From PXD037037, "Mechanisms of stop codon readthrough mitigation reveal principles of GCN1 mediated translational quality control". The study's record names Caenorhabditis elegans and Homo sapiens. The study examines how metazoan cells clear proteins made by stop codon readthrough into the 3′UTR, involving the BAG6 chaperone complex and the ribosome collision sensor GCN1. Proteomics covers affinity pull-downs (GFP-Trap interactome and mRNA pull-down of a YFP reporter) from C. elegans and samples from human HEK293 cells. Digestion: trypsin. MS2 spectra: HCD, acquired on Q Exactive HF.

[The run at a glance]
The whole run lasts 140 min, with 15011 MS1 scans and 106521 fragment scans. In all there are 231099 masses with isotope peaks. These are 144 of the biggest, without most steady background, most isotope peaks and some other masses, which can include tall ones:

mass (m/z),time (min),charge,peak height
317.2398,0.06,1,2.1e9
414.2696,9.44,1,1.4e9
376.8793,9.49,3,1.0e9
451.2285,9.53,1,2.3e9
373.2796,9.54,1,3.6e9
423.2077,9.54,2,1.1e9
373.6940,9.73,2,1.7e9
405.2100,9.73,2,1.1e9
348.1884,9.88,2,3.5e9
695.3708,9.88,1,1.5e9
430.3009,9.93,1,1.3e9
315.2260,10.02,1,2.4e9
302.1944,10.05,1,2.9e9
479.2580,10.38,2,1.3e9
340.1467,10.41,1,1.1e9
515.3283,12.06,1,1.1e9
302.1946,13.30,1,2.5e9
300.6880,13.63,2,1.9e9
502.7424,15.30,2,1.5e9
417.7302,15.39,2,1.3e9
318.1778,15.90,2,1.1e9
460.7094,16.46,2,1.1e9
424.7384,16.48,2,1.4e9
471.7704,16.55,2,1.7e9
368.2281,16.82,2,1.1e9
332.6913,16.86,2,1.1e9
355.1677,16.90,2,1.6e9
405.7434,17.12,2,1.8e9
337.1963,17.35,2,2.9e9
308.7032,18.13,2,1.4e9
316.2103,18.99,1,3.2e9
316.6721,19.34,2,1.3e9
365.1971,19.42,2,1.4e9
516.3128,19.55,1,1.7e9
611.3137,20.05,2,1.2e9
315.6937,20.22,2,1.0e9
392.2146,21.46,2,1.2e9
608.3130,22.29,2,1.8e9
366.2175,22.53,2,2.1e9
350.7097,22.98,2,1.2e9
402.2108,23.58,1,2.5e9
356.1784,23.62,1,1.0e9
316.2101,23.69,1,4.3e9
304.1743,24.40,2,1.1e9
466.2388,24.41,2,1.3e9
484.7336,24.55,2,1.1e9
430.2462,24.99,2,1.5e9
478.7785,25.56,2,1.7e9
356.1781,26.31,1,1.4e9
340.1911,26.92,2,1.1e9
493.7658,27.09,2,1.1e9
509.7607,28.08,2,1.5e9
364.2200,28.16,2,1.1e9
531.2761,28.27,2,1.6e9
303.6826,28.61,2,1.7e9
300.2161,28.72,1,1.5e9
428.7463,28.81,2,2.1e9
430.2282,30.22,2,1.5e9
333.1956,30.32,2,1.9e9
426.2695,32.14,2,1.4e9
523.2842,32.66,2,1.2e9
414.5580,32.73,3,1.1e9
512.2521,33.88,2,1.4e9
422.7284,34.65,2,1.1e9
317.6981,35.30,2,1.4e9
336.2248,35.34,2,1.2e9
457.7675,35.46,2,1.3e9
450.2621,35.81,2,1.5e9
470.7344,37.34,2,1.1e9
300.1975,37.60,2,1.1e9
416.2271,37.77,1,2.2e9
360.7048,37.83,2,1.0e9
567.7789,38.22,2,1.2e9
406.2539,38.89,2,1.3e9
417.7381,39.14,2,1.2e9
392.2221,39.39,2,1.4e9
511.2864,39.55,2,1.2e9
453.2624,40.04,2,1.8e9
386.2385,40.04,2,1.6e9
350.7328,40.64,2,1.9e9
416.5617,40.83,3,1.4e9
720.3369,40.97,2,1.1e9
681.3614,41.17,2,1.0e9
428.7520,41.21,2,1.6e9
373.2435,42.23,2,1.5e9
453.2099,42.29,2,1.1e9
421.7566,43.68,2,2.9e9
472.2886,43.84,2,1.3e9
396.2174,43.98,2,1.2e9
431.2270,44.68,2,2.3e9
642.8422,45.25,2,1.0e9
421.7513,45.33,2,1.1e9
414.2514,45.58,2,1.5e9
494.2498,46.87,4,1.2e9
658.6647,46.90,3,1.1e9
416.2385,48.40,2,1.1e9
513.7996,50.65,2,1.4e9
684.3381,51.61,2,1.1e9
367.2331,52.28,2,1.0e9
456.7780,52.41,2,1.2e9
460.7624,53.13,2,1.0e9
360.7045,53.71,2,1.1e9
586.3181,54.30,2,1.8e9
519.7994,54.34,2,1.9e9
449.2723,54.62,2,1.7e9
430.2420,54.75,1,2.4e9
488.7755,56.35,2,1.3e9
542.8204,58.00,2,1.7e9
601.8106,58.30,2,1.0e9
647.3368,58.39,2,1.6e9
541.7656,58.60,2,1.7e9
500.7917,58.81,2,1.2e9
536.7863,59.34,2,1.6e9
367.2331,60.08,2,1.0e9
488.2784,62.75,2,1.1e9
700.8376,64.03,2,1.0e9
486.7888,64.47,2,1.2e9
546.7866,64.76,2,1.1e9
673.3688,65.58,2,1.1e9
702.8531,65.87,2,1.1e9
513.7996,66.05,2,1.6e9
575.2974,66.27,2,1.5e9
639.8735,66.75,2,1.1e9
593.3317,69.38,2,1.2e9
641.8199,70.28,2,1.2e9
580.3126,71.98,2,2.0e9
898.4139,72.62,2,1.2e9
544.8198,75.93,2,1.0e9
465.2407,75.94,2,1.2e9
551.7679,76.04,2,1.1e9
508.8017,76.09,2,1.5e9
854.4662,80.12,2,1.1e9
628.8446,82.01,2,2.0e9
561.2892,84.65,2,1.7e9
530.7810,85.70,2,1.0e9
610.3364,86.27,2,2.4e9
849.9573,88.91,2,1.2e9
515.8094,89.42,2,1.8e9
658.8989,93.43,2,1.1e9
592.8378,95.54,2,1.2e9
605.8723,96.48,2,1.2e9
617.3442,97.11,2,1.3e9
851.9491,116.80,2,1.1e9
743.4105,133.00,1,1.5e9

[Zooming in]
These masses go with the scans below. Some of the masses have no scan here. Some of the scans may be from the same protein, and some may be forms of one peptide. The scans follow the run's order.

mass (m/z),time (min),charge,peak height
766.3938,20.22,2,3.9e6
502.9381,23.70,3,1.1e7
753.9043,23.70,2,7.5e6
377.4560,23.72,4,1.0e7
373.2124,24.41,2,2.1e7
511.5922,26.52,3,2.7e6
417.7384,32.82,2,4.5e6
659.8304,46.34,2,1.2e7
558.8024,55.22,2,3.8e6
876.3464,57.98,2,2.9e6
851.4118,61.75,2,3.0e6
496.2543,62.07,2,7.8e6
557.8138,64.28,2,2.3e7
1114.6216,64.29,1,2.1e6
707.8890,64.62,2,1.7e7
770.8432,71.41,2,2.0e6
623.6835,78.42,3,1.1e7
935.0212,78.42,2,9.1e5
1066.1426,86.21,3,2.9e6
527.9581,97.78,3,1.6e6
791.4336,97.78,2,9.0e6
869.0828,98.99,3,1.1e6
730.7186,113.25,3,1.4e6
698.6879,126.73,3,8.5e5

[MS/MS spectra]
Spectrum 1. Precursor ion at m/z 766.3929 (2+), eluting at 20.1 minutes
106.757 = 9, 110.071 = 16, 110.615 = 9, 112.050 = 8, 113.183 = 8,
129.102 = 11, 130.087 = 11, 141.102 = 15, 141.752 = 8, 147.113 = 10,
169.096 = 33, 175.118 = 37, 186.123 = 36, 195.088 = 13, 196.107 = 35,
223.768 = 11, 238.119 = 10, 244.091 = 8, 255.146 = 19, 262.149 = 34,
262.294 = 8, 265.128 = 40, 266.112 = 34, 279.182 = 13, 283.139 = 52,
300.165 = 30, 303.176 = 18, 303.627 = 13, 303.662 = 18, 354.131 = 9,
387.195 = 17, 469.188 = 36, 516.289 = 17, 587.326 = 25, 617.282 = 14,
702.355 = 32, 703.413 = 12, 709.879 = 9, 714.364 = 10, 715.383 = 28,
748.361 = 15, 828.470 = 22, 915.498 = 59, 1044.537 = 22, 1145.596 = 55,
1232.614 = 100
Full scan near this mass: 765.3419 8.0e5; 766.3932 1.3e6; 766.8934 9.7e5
Call: NK(cam)STESLQANVQR
Conf.: 0.65
Also possible: (cam)-NKSTESLQANVQR (confidence 0.10)
The doubt is over which residue is modified.
Peak labels under the best match: y(1) at 175.118 | b(2)-NH3 at 283.139 | b(2) at 300.165 | y(2) at 303.176 | b(3) at 387.195 | y(4) at 516.289 | y(5) at 587.326 | b(5) at 617.282 | y(6) at 715.383 | y(7) at 828.470 | y(8) at 915.498 | y(9) at 1044.537 | y(10) at 1145.596 | y(11) at 1232.614

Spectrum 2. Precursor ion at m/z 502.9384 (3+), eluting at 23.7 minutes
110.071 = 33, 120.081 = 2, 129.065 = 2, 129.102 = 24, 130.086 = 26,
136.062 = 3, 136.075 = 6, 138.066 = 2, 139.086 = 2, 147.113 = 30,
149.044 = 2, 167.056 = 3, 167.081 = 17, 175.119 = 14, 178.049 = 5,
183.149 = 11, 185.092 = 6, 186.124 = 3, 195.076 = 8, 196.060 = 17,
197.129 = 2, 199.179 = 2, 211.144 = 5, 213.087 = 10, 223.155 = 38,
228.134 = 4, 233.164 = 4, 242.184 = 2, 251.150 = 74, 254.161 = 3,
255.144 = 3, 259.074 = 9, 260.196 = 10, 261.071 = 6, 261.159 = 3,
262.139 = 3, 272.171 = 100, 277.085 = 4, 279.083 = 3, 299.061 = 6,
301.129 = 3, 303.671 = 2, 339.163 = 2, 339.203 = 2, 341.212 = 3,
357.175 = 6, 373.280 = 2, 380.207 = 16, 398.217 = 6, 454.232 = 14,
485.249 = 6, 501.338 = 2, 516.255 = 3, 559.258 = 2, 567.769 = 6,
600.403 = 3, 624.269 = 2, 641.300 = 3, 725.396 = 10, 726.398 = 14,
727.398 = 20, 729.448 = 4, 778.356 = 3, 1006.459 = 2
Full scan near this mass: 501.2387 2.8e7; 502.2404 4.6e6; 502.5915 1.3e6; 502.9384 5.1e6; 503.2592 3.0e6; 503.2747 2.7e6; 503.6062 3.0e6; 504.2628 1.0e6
Call: NGERPSHEVQIIK
Conf.: 0.99
Peak labels: H immonium at 110.071 | y(1)-H2O at 129.102 | y(1)-NH3 at 130.086 | y(1) at 147.113 | y(2)-H2O at 242.184 | y(2) at 260.196 | internal-EVQ-H2O at 339.163 | internal-EVQ at 357.175 | y(3) at 373.280 | y(4) at 501.338 | b(10)-NH3++ at 559.258 | b(10)++ at 567.769 | y(5) at 600.403 | b(6)-NH3 at 624.269 | b(6) at 641.300 | y(6) at 729.448 | b(7) at 778.356 | b(9) at 1006.459

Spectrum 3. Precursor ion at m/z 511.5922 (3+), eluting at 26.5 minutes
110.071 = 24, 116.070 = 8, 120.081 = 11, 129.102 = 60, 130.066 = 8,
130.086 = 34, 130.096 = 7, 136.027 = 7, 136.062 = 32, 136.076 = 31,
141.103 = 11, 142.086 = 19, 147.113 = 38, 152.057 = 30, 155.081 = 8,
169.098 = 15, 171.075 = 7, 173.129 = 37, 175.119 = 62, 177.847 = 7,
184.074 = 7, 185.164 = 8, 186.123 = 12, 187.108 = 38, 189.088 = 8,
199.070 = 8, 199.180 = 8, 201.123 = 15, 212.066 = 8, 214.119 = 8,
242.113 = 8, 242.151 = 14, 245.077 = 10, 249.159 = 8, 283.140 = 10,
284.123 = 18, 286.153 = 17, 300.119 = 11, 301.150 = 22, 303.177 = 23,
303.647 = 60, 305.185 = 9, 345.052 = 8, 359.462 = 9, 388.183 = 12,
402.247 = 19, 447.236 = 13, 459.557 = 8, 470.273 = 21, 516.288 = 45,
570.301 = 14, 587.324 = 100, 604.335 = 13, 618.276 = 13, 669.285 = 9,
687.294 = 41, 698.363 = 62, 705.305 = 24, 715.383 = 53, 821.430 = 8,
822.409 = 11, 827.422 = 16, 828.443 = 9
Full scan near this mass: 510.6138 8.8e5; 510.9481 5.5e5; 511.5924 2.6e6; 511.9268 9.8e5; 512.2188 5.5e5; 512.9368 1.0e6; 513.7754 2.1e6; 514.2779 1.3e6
Call: NK(cm)STESLQANVQR
Conf.: 0.75
Peak labels: internal-ST-H2O at 171.075 | internal-SL-CO at 173.129 | y(1) at 175.119 | internal-NV-CO at 186.123 | internal-ST at 189.088 | internal-SL at 201.123 | internal-NV at 214.119 | internal-LQ at 242.151 | b(2)-H2O at 283.140 | b(2)-NH3 at 284.123 | y(2)-NH3 at 286.153 | b(2) at 301.150 | y(2) at 303.177 | b(3) at 388.183 | y(3) at 402.247 | y(4) at 516.288 | y(5)-NH3 at 570.301 | y(5) at 587.324 | b(5) at 618.276 | b(6)-H2O at 687.294 | y(6)-NH3 at 698.363 | b(6) at 705.305 | y(6) at 715.383

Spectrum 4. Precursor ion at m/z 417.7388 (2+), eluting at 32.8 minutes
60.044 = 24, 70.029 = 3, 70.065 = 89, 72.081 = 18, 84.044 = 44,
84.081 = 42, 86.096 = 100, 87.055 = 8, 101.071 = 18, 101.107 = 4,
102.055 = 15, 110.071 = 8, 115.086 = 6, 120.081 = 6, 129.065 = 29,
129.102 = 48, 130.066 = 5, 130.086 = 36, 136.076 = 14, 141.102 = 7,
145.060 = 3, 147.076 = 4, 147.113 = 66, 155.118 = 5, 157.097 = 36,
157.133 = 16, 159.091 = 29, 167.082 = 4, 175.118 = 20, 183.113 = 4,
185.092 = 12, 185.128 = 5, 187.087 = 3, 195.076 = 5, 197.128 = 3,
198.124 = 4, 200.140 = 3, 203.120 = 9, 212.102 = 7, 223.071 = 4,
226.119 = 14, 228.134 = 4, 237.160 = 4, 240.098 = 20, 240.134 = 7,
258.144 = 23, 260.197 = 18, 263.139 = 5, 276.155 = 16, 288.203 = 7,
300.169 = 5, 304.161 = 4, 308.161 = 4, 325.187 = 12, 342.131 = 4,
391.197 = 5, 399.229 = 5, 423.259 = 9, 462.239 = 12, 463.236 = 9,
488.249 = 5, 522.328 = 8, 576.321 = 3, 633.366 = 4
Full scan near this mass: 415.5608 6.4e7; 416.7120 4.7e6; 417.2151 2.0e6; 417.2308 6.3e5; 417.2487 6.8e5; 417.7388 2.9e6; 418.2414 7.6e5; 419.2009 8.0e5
Call: SPQVYLK
Conf.: 0.98
Peak labels: a(1) at 60.044 | P immonium at 70.065 | V immonium at 72.081 | Q-NH3 immonium at 84.044 | K-NH3 immonium at 84.081 | L/I immonium at 86.096 | Q immonium at 101.071 | K immonium at 101.107 | y(1)-H2O at 129.102 | y(1)-NH3 at 130.086 | Y immonium at 136.076 | y(1) at 147.113 | a(2) at 157.097 | b(2)-H2O at 167.082 | b(2) at 185.092 | internal-PQ-CO at 198.124 | internal-QV-CO at 200.140 | internal-PQ at 226.119 | internal-QV at 228.134 | y(2) at 260.197 | internal-VY at 263.139 | internal-PQV at 325.187 | internal-QVY at 391.197 | y(3) at 423.259 | internal-PQVY at 488.249 | y(4) at 522.328

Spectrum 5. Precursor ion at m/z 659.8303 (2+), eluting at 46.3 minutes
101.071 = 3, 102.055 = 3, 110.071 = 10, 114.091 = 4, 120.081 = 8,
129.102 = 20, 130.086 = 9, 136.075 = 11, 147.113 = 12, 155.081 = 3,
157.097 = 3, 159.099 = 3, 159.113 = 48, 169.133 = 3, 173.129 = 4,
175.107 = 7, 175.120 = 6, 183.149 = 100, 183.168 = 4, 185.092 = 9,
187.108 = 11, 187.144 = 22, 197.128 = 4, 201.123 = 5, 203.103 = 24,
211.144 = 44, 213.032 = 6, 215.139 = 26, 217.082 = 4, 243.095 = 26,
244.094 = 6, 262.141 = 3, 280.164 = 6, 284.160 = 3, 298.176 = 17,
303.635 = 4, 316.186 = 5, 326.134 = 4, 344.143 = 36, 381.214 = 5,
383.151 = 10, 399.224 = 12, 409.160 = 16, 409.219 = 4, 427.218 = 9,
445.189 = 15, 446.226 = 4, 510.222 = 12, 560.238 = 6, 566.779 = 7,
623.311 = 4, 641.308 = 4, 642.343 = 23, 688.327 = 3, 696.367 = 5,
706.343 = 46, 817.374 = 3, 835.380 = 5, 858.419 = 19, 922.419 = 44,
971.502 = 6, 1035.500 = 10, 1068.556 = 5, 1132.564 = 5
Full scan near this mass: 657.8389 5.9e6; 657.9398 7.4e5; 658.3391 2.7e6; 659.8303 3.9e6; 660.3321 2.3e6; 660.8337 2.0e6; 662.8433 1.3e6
Call: SVPLSEPVTM(ox)DK
Conf.: 0.99
Peak labels: E immonium at 102.055 | y(1)-H2O at 129.102 | y(1)-NH3 at 130.086 | y(1) at 147.113 | a(2) at 159.113 | b(2) at 187.108 | y(2) at 262.141 | internal-PLS-H2O at 280.164 | b(3) at 284.160 | internal-PLS at 298.176 | internal-PLSE at 427.218 | y(4)-CH4SO at 446.226 | y(4) at 510.222 | internal-PVTM(ox)D at 560.238 | y(10)++ at 566.779 | y(6)-CH4SO at 642.343 | y(6)-H2O at 688.327 | y(6) at 706.343 | y(7)-H2O at 817.374 | y(7) at 835.380 | y(8)-CH4SO at 858.419 | y(8) at 922.419 | y(9)-CH4SO at 971.502 | y(9) at 1035.500 | y(10)-CH4SO at 1068.556 | y(10) at 1132.564

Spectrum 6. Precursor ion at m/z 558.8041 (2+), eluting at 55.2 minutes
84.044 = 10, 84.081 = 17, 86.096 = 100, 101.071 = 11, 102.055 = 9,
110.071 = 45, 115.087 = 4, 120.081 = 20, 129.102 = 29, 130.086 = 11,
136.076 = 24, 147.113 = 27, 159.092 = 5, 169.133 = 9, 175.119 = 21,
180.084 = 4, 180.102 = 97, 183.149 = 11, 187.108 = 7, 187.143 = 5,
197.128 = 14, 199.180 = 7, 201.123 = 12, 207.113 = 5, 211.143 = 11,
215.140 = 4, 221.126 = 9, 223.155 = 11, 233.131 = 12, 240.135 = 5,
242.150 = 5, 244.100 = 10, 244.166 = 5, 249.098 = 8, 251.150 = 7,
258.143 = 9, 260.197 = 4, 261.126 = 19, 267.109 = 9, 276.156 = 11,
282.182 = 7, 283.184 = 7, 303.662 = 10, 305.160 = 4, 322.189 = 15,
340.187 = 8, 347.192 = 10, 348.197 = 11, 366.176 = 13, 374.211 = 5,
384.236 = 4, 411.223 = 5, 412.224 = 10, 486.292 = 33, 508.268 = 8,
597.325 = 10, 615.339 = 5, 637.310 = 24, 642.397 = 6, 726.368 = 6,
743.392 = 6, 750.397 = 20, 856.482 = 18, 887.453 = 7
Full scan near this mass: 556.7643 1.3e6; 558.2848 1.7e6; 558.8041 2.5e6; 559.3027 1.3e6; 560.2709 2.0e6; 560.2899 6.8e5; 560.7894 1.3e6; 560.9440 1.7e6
Call: LM(ox)LQEPLEK
Conf.: 0.90
Peak labels: E-H2O immonium at 84.044 | K-NH3 immonium at 84.081 | L/I immonium at 86.096 | Q immonium at 101.071 | E immonium at 102.055 | y(1)-H2O at 129.102 | y(1)-NH3 at 130.086 | y(1) at 147.113 | b(2)-CH4SO at 197.128 | a(2) at 233.131 | y(2)-H2O at 258.143 | b(2) at 261.126 | y(2) at 276.156 | internal-EPL at 340.187 | b(3) at 374.211 | y(4) at 486.292 | y(5)-H2O at 597.325 | y(5) at 615.339 | y(6)-NH3 at 726.368 | y(6) at 743.392 | y(7) at 856.482
Further peaks fit a co-eluting peptide: VEHIEWFR [z=2] - y(1) at 175.119 | y(2) at 322.189 | b(3) at 366.176 | y(3) at 508.268 | y(4) at 637.310 | y(5) at 750.397 | y(6) at 887.453

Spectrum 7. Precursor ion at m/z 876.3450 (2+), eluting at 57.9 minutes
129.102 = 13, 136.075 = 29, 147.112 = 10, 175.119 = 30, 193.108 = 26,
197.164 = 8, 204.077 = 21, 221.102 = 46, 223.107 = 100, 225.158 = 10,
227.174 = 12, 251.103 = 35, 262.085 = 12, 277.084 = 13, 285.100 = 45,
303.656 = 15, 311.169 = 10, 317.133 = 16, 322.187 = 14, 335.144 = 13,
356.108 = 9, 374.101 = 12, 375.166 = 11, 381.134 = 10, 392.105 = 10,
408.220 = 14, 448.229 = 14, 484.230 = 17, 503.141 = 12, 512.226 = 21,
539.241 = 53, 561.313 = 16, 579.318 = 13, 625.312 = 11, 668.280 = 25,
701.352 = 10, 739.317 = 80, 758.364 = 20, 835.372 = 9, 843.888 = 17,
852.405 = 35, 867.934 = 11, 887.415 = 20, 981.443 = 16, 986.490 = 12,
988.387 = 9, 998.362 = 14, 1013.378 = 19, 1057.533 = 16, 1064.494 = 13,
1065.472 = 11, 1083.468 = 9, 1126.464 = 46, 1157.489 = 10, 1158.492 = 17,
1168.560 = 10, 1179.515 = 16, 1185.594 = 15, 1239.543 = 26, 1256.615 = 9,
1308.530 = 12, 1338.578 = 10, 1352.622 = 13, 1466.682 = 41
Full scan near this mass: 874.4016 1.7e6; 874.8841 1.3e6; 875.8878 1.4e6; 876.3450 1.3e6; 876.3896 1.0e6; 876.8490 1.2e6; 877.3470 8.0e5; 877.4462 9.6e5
Call: SYEEDM(ox)EIAEGC(cam)FR
Conf.: 0.99
Peak labels: Y immonium at 136.075 | y(1) at 175.119 | a(2) at 223.107 | b(2) at 251.103 | y(2) at 322.187 | y(4) at 539.241 | y(5) at 668.280 | y(6) at 739.317 | y(7)-NH3 at 835.372 | y(7) at 852.405 | y(8) at 981.443 | b(8) at 1013.378 | y(10)-CH4SO at 1179.515

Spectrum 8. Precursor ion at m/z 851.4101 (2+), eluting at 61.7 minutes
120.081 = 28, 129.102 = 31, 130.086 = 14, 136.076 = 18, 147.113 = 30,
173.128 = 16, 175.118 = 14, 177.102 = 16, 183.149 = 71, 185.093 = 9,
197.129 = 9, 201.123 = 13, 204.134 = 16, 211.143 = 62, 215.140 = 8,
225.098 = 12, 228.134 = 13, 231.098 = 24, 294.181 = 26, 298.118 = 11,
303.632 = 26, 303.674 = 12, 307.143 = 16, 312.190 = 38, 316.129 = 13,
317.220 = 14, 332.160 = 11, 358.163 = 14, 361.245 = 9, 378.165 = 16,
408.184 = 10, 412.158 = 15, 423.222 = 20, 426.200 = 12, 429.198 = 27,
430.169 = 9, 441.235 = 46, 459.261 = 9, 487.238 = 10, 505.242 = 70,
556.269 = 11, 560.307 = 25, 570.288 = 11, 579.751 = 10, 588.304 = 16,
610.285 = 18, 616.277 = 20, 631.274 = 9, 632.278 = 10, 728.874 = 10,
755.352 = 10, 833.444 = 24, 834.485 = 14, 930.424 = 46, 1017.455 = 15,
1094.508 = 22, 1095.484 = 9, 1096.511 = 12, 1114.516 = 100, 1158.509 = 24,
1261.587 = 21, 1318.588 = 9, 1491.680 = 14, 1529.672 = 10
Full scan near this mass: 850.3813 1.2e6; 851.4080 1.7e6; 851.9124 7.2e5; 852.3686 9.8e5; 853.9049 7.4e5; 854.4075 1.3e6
Call: PLTEFPSPAEQPTC(cam)K
Conf.: 0.99
Peak labels: F immonium at 120.081 | y(1)-H2O at 129.102 | y(1)-NH3 at 130.086 | y(1) at 147.113 | a(2) at 183.149 | internal-PS at 185.093 | internal-LT-H2O at 197.129 | b(2) at 211.143 | internal-LT at 215.140 | internal-TE at 231.098 | b(3)-H2O at 294.181 | y(2) at 307.143 | b(3) at 312.190 | internal-FPS at 332.160 | internal-TEF at 378.165 | y(3) at 408.184 | b(4)-H2O at 423.222 | internal-PAEQ at 426.200 | b(4) at 441.235 | y(4)-H2O at 487.238 | y(4) at 505.242 | a(5) at 560.307 | b(5)-H2O at 570.288 | b(5) at 588.304 | internal-PSPAEQ at 610.285 | y(5)-NH3 at 616.277 | y(8) at 930.424 | y(9) at 1017.455 | y(10)-H2O at 1096.511 | y(10) at 1114.516 | y(11) at 1261.587 | y(13) at 1491.680

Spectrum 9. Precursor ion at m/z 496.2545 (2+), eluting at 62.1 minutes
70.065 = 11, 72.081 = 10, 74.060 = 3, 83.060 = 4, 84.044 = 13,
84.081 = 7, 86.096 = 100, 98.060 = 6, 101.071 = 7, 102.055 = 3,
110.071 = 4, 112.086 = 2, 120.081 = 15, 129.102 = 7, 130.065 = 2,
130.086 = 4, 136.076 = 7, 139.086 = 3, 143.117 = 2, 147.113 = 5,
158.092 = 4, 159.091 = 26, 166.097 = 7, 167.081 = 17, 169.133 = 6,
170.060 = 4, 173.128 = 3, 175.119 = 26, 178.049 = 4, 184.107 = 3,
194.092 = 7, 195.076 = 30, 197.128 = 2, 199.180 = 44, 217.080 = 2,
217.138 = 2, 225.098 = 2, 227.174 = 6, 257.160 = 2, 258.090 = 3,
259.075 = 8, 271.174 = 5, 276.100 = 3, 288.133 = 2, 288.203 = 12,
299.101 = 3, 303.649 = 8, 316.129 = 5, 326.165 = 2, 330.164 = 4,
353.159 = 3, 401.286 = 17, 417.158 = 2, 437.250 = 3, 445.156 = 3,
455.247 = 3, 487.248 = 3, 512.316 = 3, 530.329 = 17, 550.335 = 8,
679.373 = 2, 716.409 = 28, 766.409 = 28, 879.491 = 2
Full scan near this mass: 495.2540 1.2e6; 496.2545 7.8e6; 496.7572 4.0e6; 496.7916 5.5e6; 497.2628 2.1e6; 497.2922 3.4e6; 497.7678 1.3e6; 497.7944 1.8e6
Call: QM(ox)WEILR
Conf.: 0.99
Peak labels: E-H2O immonium at 84.044 | L/I immonium at 86.096 | a(1) at 101.071 | E immonium at 102.055 | R-NH3 immonium at 112.086 | y(1)-NH3 at 158.092 | W immonium at 159.091 | y(1) at 175.119 | b(2)-H2O at 258.090 | b(2)-NH3 at 259.075 | y(2)-NH3 at 271.174 | b(2) at 276.100 | internal-WE-CO at 288.133 | y(2) at 288.203 | internal-WE at 316.129 | y(3) at 401.286 | b(3)-NH3 at 445.156 | p-H2O++ at 487.248 | y(4)-H2O at 512.316 | y(4) at 530.329 | y(5) at 716.409
Further peaks fit a co-eluting peptide: LISELYVR [z=2] - b(2) at 227.174 | y(3) at 437.250 | y(4) at 550.335 | y(5) at 679.373 | y(6) at 766.409 | y(7) at 879.491

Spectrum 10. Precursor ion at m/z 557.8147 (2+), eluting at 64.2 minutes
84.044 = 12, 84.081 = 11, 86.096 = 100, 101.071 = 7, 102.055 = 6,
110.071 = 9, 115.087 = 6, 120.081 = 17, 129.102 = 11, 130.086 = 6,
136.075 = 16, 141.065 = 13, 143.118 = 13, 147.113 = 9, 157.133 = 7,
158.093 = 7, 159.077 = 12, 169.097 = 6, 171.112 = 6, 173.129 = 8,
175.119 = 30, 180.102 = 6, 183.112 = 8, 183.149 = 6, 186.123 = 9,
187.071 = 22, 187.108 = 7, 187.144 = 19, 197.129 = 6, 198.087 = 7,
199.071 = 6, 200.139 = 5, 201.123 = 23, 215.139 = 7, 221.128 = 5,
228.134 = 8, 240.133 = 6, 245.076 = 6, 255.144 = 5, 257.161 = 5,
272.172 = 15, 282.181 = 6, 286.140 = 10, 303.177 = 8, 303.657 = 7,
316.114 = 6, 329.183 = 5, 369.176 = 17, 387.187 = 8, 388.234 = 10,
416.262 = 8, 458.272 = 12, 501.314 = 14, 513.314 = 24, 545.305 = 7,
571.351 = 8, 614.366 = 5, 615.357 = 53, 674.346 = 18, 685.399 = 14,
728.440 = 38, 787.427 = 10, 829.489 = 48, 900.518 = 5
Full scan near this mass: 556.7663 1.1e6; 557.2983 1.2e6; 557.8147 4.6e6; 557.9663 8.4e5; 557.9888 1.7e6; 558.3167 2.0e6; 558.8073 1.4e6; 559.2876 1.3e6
Call: ADVTINLNVR
Conf.: 0.99
Peak labels: L/I immonium at 86.096 | y(1)-NH3 at 158.093 | a(2) at 159.077 | internal-VT-CO at 173.129 | y(1) at 175.119 | internal-VT-H2O at 183.112 | b(2) at 187.071 | internal-TI-CO at 187.144 | internal-TI-H2O at 197.129 | internal-IN-CO at 200.139 | internal-VT at 201.123 | internal-TI at 215.139 | internal-IN at 228.134 | y(2)-NH3 at 257.161 | b(3) at 286.140 | internal-TIN at 329.183 | b(4)-H2O at 369.176 | b(4) at 387.187 | y(4) at 501.314 | y(5) at 615.357 | y(6) at 728.440 | y(7) at 829.489

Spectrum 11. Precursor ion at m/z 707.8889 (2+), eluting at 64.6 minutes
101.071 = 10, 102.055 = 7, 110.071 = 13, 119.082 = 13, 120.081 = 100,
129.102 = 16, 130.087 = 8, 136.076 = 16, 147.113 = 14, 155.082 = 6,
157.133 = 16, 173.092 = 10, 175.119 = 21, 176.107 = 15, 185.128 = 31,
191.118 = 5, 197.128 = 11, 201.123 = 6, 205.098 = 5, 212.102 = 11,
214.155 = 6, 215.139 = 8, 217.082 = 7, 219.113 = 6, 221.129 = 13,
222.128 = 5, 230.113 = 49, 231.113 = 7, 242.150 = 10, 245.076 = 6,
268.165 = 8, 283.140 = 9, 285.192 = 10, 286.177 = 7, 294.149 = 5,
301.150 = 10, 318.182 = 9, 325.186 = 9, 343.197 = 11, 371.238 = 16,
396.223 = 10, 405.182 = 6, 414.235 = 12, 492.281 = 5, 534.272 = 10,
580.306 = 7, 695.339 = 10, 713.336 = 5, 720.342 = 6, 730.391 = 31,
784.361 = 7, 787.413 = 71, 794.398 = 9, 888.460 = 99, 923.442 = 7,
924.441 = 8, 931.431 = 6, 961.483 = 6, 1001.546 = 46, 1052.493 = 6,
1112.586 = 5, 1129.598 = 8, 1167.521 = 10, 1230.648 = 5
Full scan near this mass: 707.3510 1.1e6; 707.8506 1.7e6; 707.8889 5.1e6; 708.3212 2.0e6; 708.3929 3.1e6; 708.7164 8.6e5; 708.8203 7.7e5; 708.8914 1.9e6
Call: LATQLTGPVM(diox)PVR
Conf.: 0.90
Peak labels: Q immonium at 101.071 | internal-GP at 155.082 | a(2) at 157.133 | internal-AT at 173.092 | y(1) at 175.119 | b(2) at 185.128 | internal-PV at 197.128 | internal-TQ-H2O at 212.102 | internal-QL-CO at 214.155 | internal-LT at 215.139 | internal-TQ at 230.113 | internal-QL at 242.150 | b(3)-H2O at 268.165 | internal-ATQ-H2O at 283.140 | b(3) at 286.177 | internal-ATQ at 301.150 | internal-TQL-H2O at 325.186 | internal-TQL at 343.197 | y(3) at 371.238 | b(4)-H2O at 396.223 | b(4) at 414.235 | y(4) at 534.272 | y(6) at 730.391 | y(7) at 787.413 | y(8) at 888.460 | y(9) at 1001.546 | y(10)-NH3 at 1112.586 | y(10) at 1129.598 | y(11) at 1230.648

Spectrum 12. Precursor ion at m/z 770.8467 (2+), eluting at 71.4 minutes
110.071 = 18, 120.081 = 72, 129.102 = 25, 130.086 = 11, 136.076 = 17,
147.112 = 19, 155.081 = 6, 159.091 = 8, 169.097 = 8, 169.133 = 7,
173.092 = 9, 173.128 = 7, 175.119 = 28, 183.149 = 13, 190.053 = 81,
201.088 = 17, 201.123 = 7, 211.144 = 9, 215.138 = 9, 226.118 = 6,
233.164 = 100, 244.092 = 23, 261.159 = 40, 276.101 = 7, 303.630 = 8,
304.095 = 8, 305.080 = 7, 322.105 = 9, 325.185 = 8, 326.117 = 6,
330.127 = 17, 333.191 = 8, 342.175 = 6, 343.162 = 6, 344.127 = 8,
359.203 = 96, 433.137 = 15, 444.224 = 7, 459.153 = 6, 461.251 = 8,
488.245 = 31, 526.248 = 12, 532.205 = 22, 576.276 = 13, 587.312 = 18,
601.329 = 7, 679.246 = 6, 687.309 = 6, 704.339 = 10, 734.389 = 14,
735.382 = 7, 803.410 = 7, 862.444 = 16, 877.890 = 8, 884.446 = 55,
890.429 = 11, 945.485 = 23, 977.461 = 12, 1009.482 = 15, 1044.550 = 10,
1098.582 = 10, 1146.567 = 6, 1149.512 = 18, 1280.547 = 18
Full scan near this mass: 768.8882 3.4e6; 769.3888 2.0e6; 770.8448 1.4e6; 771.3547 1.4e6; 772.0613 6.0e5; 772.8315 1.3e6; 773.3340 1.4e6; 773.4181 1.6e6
Call: (ac)-M(ox)DQVM(ox)QFVEPSR
Conf.: 0.90
Peak labels: F immonium at 120.081 | y(1) at 175.119 | b(1) at 190.053 | b(2) at 305.080 | y(3)-NH3 at 342.175 | internal-DQV at 343.162 | y(3) at 359.203 | b(3) at 433.137 | y(4) at 488.245 | b(4) at 532.205 | y(5) at 587.312 | b(5) at 679.246 | y(6) at 734.389 | y(7) at 862.444 | y(8) at 1009.482 | y(9)-CH4SO at 1044.550

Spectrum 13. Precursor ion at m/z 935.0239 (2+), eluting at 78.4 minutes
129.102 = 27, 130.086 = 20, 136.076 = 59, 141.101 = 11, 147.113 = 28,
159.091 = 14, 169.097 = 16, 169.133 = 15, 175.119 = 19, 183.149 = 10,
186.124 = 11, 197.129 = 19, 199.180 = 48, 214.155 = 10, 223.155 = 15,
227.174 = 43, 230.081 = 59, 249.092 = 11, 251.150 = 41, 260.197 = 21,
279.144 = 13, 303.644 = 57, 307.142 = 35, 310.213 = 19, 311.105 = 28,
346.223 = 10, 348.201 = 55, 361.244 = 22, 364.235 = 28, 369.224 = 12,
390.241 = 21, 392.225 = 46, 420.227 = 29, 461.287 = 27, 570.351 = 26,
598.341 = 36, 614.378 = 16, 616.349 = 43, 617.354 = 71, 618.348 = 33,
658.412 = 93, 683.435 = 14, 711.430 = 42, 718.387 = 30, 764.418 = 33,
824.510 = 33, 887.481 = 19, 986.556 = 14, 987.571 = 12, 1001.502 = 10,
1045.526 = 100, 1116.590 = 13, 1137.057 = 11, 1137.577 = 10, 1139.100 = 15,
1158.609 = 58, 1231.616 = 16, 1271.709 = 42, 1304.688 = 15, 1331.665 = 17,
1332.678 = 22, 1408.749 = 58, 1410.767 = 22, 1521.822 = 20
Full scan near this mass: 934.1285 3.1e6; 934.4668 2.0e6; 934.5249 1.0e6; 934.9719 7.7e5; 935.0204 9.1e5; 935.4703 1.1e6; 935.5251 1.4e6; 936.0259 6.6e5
Call: PLHLHIIPTEPFPTTR
Conf.: 0.90
Peak labels: y(1) at 175.119 | a(2) at 183.149 | b(3) at 348.201 | internal-LHL at 364.235 | b(4) at 461.287 | a(5) at 570.351 | b(5) at 598.341 | a(6) at 683.435 | b(6) at 711.430 | y(6) at 718.387 | b(7) at 824.510 | y(9) at 1045.526 | y(10) at 1158.609 | y(11) at 1271.709 | y(12) at 1408.749 | y(13) at 1521.822

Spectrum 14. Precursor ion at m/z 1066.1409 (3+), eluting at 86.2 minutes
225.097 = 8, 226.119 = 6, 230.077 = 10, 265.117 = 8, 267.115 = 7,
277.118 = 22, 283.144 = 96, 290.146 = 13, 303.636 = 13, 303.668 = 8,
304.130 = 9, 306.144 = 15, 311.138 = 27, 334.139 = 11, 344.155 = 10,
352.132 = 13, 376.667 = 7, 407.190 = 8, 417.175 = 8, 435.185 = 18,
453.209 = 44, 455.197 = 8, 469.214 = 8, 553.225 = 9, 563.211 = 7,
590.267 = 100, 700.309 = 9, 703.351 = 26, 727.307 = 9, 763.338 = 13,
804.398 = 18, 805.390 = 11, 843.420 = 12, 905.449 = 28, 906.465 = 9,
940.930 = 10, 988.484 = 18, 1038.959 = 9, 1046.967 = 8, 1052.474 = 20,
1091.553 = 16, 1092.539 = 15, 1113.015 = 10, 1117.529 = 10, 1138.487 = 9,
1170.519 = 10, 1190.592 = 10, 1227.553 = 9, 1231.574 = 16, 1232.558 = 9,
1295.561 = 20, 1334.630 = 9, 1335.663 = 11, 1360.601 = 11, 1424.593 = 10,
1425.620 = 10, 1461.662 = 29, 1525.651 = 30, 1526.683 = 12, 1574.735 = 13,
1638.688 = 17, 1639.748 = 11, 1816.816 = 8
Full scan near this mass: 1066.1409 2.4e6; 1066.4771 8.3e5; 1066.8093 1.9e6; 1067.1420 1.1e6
Call: FYTGFEINDQTGNALTENEM(ox)TTIHYDR
Conf.: 0.99
Peak labels: internal-ND at 230.077 | internal-YT at 265.117 | internal-FE at 277.118 | a(2) at 283.144 | y(2) at 290.146 | internal-TGF at 306.144 | b(2) at 311.138 | internal-GFE at 334.139 | internal-TGNA at 344.155 | internal-TGFE at 435.185 | y(3) at 453.209 | b(4) at 469.214 | y(4) at 590.267 | y(5) at 703.351 | b(6)-H2O at 727.307 | y(12)++ at 763.338 | y(6) at 804.398 | y(7) at 905.449 | y(16)++ at 940.930 | y(8)-CH4SO at 988.484 | y(18)-NH3++ at 1046.967 | y(8) at 1052.474 | y(9)-CH4SO at 1117.529 | y(10)-CH4SO at 1231.574 | y(10) at 1295.561 | y(11) at 1424.593 | y(12)-CH4SO at 1461.662 | y(12) at 1525.651 | y(13)-CH4SO at 1574.735

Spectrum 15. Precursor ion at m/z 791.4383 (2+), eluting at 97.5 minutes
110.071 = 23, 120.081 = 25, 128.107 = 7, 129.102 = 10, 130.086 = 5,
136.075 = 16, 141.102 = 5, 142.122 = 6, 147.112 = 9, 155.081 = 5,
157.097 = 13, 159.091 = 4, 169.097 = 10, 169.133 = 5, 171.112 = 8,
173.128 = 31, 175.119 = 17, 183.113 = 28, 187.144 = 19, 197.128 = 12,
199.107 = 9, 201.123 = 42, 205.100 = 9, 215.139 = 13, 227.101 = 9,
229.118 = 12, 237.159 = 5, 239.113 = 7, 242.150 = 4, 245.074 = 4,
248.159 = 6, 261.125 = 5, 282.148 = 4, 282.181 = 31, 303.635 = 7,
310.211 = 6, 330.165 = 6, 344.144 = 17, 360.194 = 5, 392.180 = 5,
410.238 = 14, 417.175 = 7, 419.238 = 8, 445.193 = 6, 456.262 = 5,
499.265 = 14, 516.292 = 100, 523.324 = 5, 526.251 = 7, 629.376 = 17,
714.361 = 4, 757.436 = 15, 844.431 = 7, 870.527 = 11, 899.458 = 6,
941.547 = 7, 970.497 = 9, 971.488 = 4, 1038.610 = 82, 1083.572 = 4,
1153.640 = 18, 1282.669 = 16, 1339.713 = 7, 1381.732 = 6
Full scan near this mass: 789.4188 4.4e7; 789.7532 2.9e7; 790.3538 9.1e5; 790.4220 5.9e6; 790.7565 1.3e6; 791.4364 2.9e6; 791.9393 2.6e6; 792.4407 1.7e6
Call: VTVEDPALQIPPFR
Conf.: 0.90
Peak labels: F immonium at 120.081 | internal-PA-CO at 141.102 | internal-PA at 169.097 | a(2) at 173.128 | y(1) at 175.119 | b(2)-H2O at 183.113 | b(2) at 201.123 | internal-VE at 229.118 | internal-LQ at 242.150 | internal-ED at 245.074 | b(3)-H2O at 282.181 | internal-TVE at 330.165 | internal-VED at 344.144 | internal-PALQ at 410.238 | y(3) at 419.238 | internal-TVED at 445.193 | y(4)-NH3 at 499.265 | y(4) at 516.292 | internal-PALQI at 523.324 | b(5)-H2O at 526.251 | y(5) at 629.376 | y(6) at 757.436 | y(7) at 870.527 | y(8) at 941.547 | y(9) at 1038.610 | y(10) at 1153.640 | y(11) at 1282.669 | y(12) at 1381.732

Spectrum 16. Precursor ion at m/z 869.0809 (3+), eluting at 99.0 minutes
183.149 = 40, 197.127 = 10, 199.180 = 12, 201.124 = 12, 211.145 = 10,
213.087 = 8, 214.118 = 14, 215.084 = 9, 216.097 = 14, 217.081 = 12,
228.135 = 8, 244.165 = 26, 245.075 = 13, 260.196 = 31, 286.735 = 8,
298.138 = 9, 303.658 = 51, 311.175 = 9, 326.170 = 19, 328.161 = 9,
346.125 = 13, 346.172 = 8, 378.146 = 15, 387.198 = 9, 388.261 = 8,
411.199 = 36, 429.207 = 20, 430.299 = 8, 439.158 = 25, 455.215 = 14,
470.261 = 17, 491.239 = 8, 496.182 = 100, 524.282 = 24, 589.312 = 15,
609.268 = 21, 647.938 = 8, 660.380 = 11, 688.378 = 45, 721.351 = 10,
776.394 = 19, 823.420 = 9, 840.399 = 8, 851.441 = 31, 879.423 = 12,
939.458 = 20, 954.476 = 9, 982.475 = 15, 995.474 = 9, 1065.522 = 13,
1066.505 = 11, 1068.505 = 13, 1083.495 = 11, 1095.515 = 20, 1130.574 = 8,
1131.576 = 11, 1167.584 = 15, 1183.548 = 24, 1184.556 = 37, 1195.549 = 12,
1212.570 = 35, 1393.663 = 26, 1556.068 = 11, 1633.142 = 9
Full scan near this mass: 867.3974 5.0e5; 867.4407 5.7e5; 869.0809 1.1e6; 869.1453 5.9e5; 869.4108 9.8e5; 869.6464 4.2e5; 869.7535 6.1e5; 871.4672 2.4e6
Call: RGFEVVYMTEPIDEYC(cam)VQ(deam)QLK
Conf.: 0.85
Also possible: RGFEVVYMTEPIDEYC(cam)VQQ(deam)LK (confidence 0.15)
The doubt is over which residue is modified.
Peak labels under the best match: y(2) at 260.196 | internal-PID at 326.170 | y(3) at 388.261 | internal-EPID at 455.215 | internal-VQ(deam)QL at 470.261 | b(5) at 589.312 | a(6) at 660.380 | b(6) at 688.378 | y(6) at 776.394 | b(7) at 851.441 | y(7) at 939.458 | b(8) at 982.475 | b(9)-H2O at 1065.522 | b(9)-NH3 at 1066.505 | y(8) at 1068.505 | y(9) at 1183.548 | b(10)-NH3 at 1195.549 | b(10) at 1212.570 | y(11) at 1393.663

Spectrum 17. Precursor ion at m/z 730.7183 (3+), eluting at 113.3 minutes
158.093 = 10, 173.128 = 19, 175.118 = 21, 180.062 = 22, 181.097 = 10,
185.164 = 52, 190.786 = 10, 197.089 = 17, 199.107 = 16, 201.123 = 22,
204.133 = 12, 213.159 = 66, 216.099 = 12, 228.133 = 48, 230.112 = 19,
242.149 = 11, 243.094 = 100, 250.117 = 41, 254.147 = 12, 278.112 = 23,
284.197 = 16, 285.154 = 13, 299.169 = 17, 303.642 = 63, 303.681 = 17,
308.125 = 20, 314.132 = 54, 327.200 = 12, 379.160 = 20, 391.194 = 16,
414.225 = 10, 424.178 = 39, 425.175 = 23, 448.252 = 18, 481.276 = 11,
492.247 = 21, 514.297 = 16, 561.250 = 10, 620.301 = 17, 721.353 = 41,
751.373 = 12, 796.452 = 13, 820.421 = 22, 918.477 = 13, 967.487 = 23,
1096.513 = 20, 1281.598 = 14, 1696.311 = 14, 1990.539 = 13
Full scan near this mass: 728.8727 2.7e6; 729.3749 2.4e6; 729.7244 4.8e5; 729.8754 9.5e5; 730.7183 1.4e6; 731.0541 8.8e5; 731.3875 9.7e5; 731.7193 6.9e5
Call: unknown

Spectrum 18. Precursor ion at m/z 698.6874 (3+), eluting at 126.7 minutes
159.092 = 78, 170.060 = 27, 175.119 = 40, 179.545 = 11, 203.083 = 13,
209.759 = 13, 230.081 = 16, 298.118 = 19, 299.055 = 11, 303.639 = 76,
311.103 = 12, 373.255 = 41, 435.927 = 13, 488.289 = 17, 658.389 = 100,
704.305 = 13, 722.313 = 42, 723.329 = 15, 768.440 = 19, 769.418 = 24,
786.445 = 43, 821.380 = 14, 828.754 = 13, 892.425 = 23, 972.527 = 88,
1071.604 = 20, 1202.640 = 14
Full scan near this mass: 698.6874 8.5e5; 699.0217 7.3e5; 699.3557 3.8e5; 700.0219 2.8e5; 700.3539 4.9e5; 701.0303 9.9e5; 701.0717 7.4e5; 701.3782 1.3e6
Call: YM(ox)ASGPVVAMVWQGLDVVR
Conf.: 0.99
Peak labels: W immonium at 159.092 | y(1) at 175.119 | internal-AM at 203.083 | b(2) at 311.103 | y(3) at 373.255 | y(4) at 488.289 | y(6) at 658.389 | b(7)-H2O at 704.305 | b(7) at 722.313 | y(7)-H2O at 768.440 | y(7)-NH3 at 769.418 | y(7) at 786.445 | b(8) at 821.380 | b(9) at 892.425 | y(8) at 972.527 | y(9) at 1071.604 | y(10) at 1202.640

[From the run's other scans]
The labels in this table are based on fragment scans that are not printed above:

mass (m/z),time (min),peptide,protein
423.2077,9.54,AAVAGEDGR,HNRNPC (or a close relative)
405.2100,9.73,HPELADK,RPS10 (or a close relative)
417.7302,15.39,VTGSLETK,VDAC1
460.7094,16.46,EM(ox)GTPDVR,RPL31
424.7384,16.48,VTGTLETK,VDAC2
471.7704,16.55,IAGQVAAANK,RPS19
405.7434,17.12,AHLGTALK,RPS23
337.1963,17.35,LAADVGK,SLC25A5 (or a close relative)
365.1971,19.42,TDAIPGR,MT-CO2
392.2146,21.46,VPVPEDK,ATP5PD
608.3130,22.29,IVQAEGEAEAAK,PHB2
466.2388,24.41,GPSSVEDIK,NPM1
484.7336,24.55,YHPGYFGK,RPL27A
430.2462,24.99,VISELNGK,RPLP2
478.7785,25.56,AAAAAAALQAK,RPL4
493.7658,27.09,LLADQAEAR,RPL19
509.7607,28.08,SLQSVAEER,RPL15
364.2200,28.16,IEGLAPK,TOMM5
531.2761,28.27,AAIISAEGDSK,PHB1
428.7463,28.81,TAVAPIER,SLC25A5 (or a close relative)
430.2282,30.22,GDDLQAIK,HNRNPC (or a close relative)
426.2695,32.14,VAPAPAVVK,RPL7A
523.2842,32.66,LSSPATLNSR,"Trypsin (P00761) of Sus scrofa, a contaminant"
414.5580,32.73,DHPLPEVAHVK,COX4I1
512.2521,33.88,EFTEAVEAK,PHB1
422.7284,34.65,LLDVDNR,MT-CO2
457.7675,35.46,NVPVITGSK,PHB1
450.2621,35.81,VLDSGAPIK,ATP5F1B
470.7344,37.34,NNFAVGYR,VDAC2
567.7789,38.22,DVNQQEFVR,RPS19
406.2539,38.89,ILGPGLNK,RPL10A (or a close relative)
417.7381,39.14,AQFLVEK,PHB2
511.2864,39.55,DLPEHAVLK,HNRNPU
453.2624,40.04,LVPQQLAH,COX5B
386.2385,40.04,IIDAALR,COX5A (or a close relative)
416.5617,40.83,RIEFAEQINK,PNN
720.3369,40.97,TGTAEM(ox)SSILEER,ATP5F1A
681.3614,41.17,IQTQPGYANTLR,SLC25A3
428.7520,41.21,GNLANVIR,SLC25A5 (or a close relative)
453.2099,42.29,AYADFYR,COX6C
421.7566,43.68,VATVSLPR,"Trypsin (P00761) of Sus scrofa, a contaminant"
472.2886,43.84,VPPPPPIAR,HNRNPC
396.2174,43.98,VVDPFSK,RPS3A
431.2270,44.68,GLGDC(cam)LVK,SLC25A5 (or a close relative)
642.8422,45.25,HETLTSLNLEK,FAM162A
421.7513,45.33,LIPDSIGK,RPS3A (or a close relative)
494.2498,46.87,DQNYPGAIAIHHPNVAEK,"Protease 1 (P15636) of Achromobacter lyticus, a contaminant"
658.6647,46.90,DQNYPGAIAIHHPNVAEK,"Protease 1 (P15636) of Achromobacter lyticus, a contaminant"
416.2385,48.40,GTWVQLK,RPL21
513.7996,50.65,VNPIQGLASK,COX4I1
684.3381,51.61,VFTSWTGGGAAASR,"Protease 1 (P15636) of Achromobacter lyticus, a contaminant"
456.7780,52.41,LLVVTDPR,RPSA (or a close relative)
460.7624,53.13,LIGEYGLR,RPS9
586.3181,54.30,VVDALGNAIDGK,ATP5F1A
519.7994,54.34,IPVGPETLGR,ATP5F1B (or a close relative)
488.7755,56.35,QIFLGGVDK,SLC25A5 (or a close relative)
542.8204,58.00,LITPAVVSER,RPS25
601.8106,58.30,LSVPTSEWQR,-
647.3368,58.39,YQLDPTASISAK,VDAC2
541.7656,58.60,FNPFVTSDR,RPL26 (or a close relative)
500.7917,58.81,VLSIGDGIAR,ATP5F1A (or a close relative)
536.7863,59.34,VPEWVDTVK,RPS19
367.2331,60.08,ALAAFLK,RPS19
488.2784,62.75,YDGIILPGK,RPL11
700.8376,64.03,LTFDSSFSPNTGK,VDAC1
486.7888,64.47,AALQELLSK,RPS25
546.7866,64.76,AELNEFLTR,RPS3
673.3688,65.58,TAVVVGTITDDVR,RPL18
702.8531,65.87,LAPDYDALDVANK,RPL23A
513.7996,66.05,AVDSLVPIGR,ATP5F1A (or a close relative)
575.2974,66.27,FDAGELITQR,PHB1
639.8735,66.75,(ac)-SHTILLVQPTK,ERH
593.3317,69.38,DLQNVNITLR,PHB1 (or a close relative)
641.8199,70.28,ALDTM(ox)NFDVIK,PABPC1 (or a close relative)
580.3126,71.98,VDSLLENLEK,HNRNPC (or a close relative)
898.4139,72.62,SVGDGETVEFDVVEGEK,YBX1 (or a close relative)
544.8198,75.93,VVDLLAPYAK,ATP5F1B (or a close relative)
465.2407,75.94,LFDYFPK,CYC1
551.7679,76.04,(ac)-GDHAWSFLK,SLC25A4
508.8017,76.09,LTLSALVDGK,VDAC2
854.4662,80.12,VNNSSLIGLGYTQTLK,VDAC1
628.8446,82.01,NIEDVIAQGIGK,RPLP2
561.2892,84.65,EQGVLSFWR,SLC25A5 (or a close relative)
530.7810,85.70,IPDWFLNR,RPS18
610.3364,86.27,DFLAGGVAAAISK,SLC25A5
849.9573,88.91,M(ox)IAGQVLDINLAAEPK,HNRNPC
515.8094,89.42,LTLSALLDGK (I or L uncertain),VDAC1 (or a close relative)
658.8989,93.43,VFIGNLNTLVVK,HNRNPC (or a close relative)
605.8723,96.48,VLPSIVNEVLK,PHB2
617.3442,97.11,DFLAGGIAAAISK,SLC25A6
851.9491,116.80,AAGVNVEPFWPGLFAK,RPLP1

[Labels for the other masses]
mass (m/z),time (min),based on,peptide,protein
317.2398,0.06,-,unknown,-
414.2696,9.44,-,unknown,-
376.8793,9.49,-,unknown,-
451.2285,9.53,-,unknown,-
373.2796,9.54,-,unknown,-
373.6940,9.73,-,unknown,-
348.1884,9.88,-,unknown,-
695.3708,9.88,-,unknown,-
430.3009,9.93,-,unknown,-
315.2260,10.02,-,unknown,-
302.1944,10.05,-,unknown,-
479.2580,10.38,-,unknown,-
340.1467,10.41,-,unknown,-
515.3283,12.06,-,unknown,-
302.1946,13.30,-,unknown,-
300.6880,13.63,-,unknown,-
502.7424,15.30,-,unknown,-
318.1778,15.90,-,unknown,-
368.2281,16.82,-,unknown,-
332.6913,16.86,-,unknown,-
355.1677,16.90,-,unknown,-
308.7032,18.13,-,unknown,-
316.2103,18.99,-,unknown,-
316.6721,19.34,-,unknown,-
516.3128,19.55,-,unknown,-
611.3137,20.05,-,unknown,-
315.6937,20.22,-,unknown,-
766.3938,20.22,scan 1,NK(cam)STESLQANVQR (uncertain),"RPL13, if the peptide is right"
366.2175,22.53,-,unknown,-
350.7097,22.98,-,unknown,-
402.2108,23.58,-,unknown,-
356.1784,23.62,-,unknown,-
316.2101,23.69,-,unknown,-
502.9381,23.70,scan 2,NGERPSHEVQIIK,AQR
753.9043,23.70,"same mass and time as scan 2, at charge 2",NGERPSHEVQIIK,AQR
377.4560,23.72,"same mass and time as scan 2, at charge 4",NGERPSHEVQIIK,AQR
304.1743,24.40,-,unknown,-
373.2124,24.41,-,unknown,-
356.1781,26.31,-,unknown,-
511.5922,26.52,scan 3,NK(cm)STESLQANVQR (uncertain),"RPL13, if the peptide is right"
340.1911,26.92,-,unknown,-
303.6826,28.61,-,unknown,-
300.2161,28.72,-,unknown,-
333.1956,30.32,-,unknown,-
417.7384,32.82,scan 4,SPQVYLK,UBXN8
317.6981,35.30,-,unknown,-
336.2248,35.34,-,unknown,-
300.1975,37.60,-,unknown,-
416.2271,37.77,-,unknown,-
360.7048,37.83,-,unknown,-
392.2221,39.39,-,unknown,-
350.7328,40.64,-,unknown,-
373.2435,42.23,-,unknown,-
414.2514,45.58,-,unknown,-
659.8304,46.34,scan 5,SVPLSEPVTM(ox)DK,AQR
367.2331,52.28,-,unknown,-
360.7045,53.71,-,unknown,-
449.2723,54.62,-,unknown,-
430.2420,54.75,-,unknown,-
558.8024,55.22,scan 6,LM(ox)LQEPLEK,COX19
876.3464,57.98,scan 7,SYEEDM(ox)EIAEGC(cam)FR,AQR
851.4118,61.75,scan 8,PLTEFPSPAEQPTC(cam)K,UBXN8
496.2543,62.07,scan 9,QM(ox)WEILR,PUM3
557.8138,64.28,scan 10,ADVTINLNVR,AQR
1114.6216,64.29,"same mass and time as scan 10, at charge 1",ADVTINLNVR,AQR
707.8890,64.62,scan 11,LATQLTGPVM(diox)PVR,RPL13
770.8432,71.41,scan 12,(ac)-M(ox)DQVM(ox)QFVEPSR,SEC61G
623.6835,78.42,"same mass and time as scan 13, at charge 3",PLHLHIIPTEPFPTTR,AQR
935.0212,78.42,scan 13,PLHLHIIPTEPFPTTR,AQR
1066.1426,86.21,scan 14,FYTGFEINDQTGNALTENEM(ox)TTIHYDR,AQR
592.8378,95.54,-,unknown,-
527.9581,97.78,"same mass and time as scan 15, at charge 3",VTVEDPALQIPPFR,AQR
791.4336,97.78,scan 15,VTVEDPALQIPPFR,AQR
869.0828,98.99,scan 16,RGFEVVYMTEPIDEYC(cam)VQ(deam)QLK (site uncertain),HSP90AB1
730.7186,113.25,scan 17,unknown,-
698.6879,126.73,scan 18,YM(ox)ASGPVVAMVWQGLDVVR,NME3
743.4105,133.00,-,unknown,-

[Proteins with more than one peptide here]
- Scans 2, 5, 7, 10, 13, 14 and 15: 7 peptides of RNA helicase aquarius (AQR, O60306, Homo sapiens). These scans cover residues 235-246, 307-333, 537-546, 735-748, 986-999, 1327-1342 and 1344-1356 of its 1485 residues.
- Scans 4 and 8: 2 peptides of UBX domain-containing protein 8 (UBXN8, O00124, Homo sapiens). These scans cover residues 64-70 and 161-175 of its 270 residues.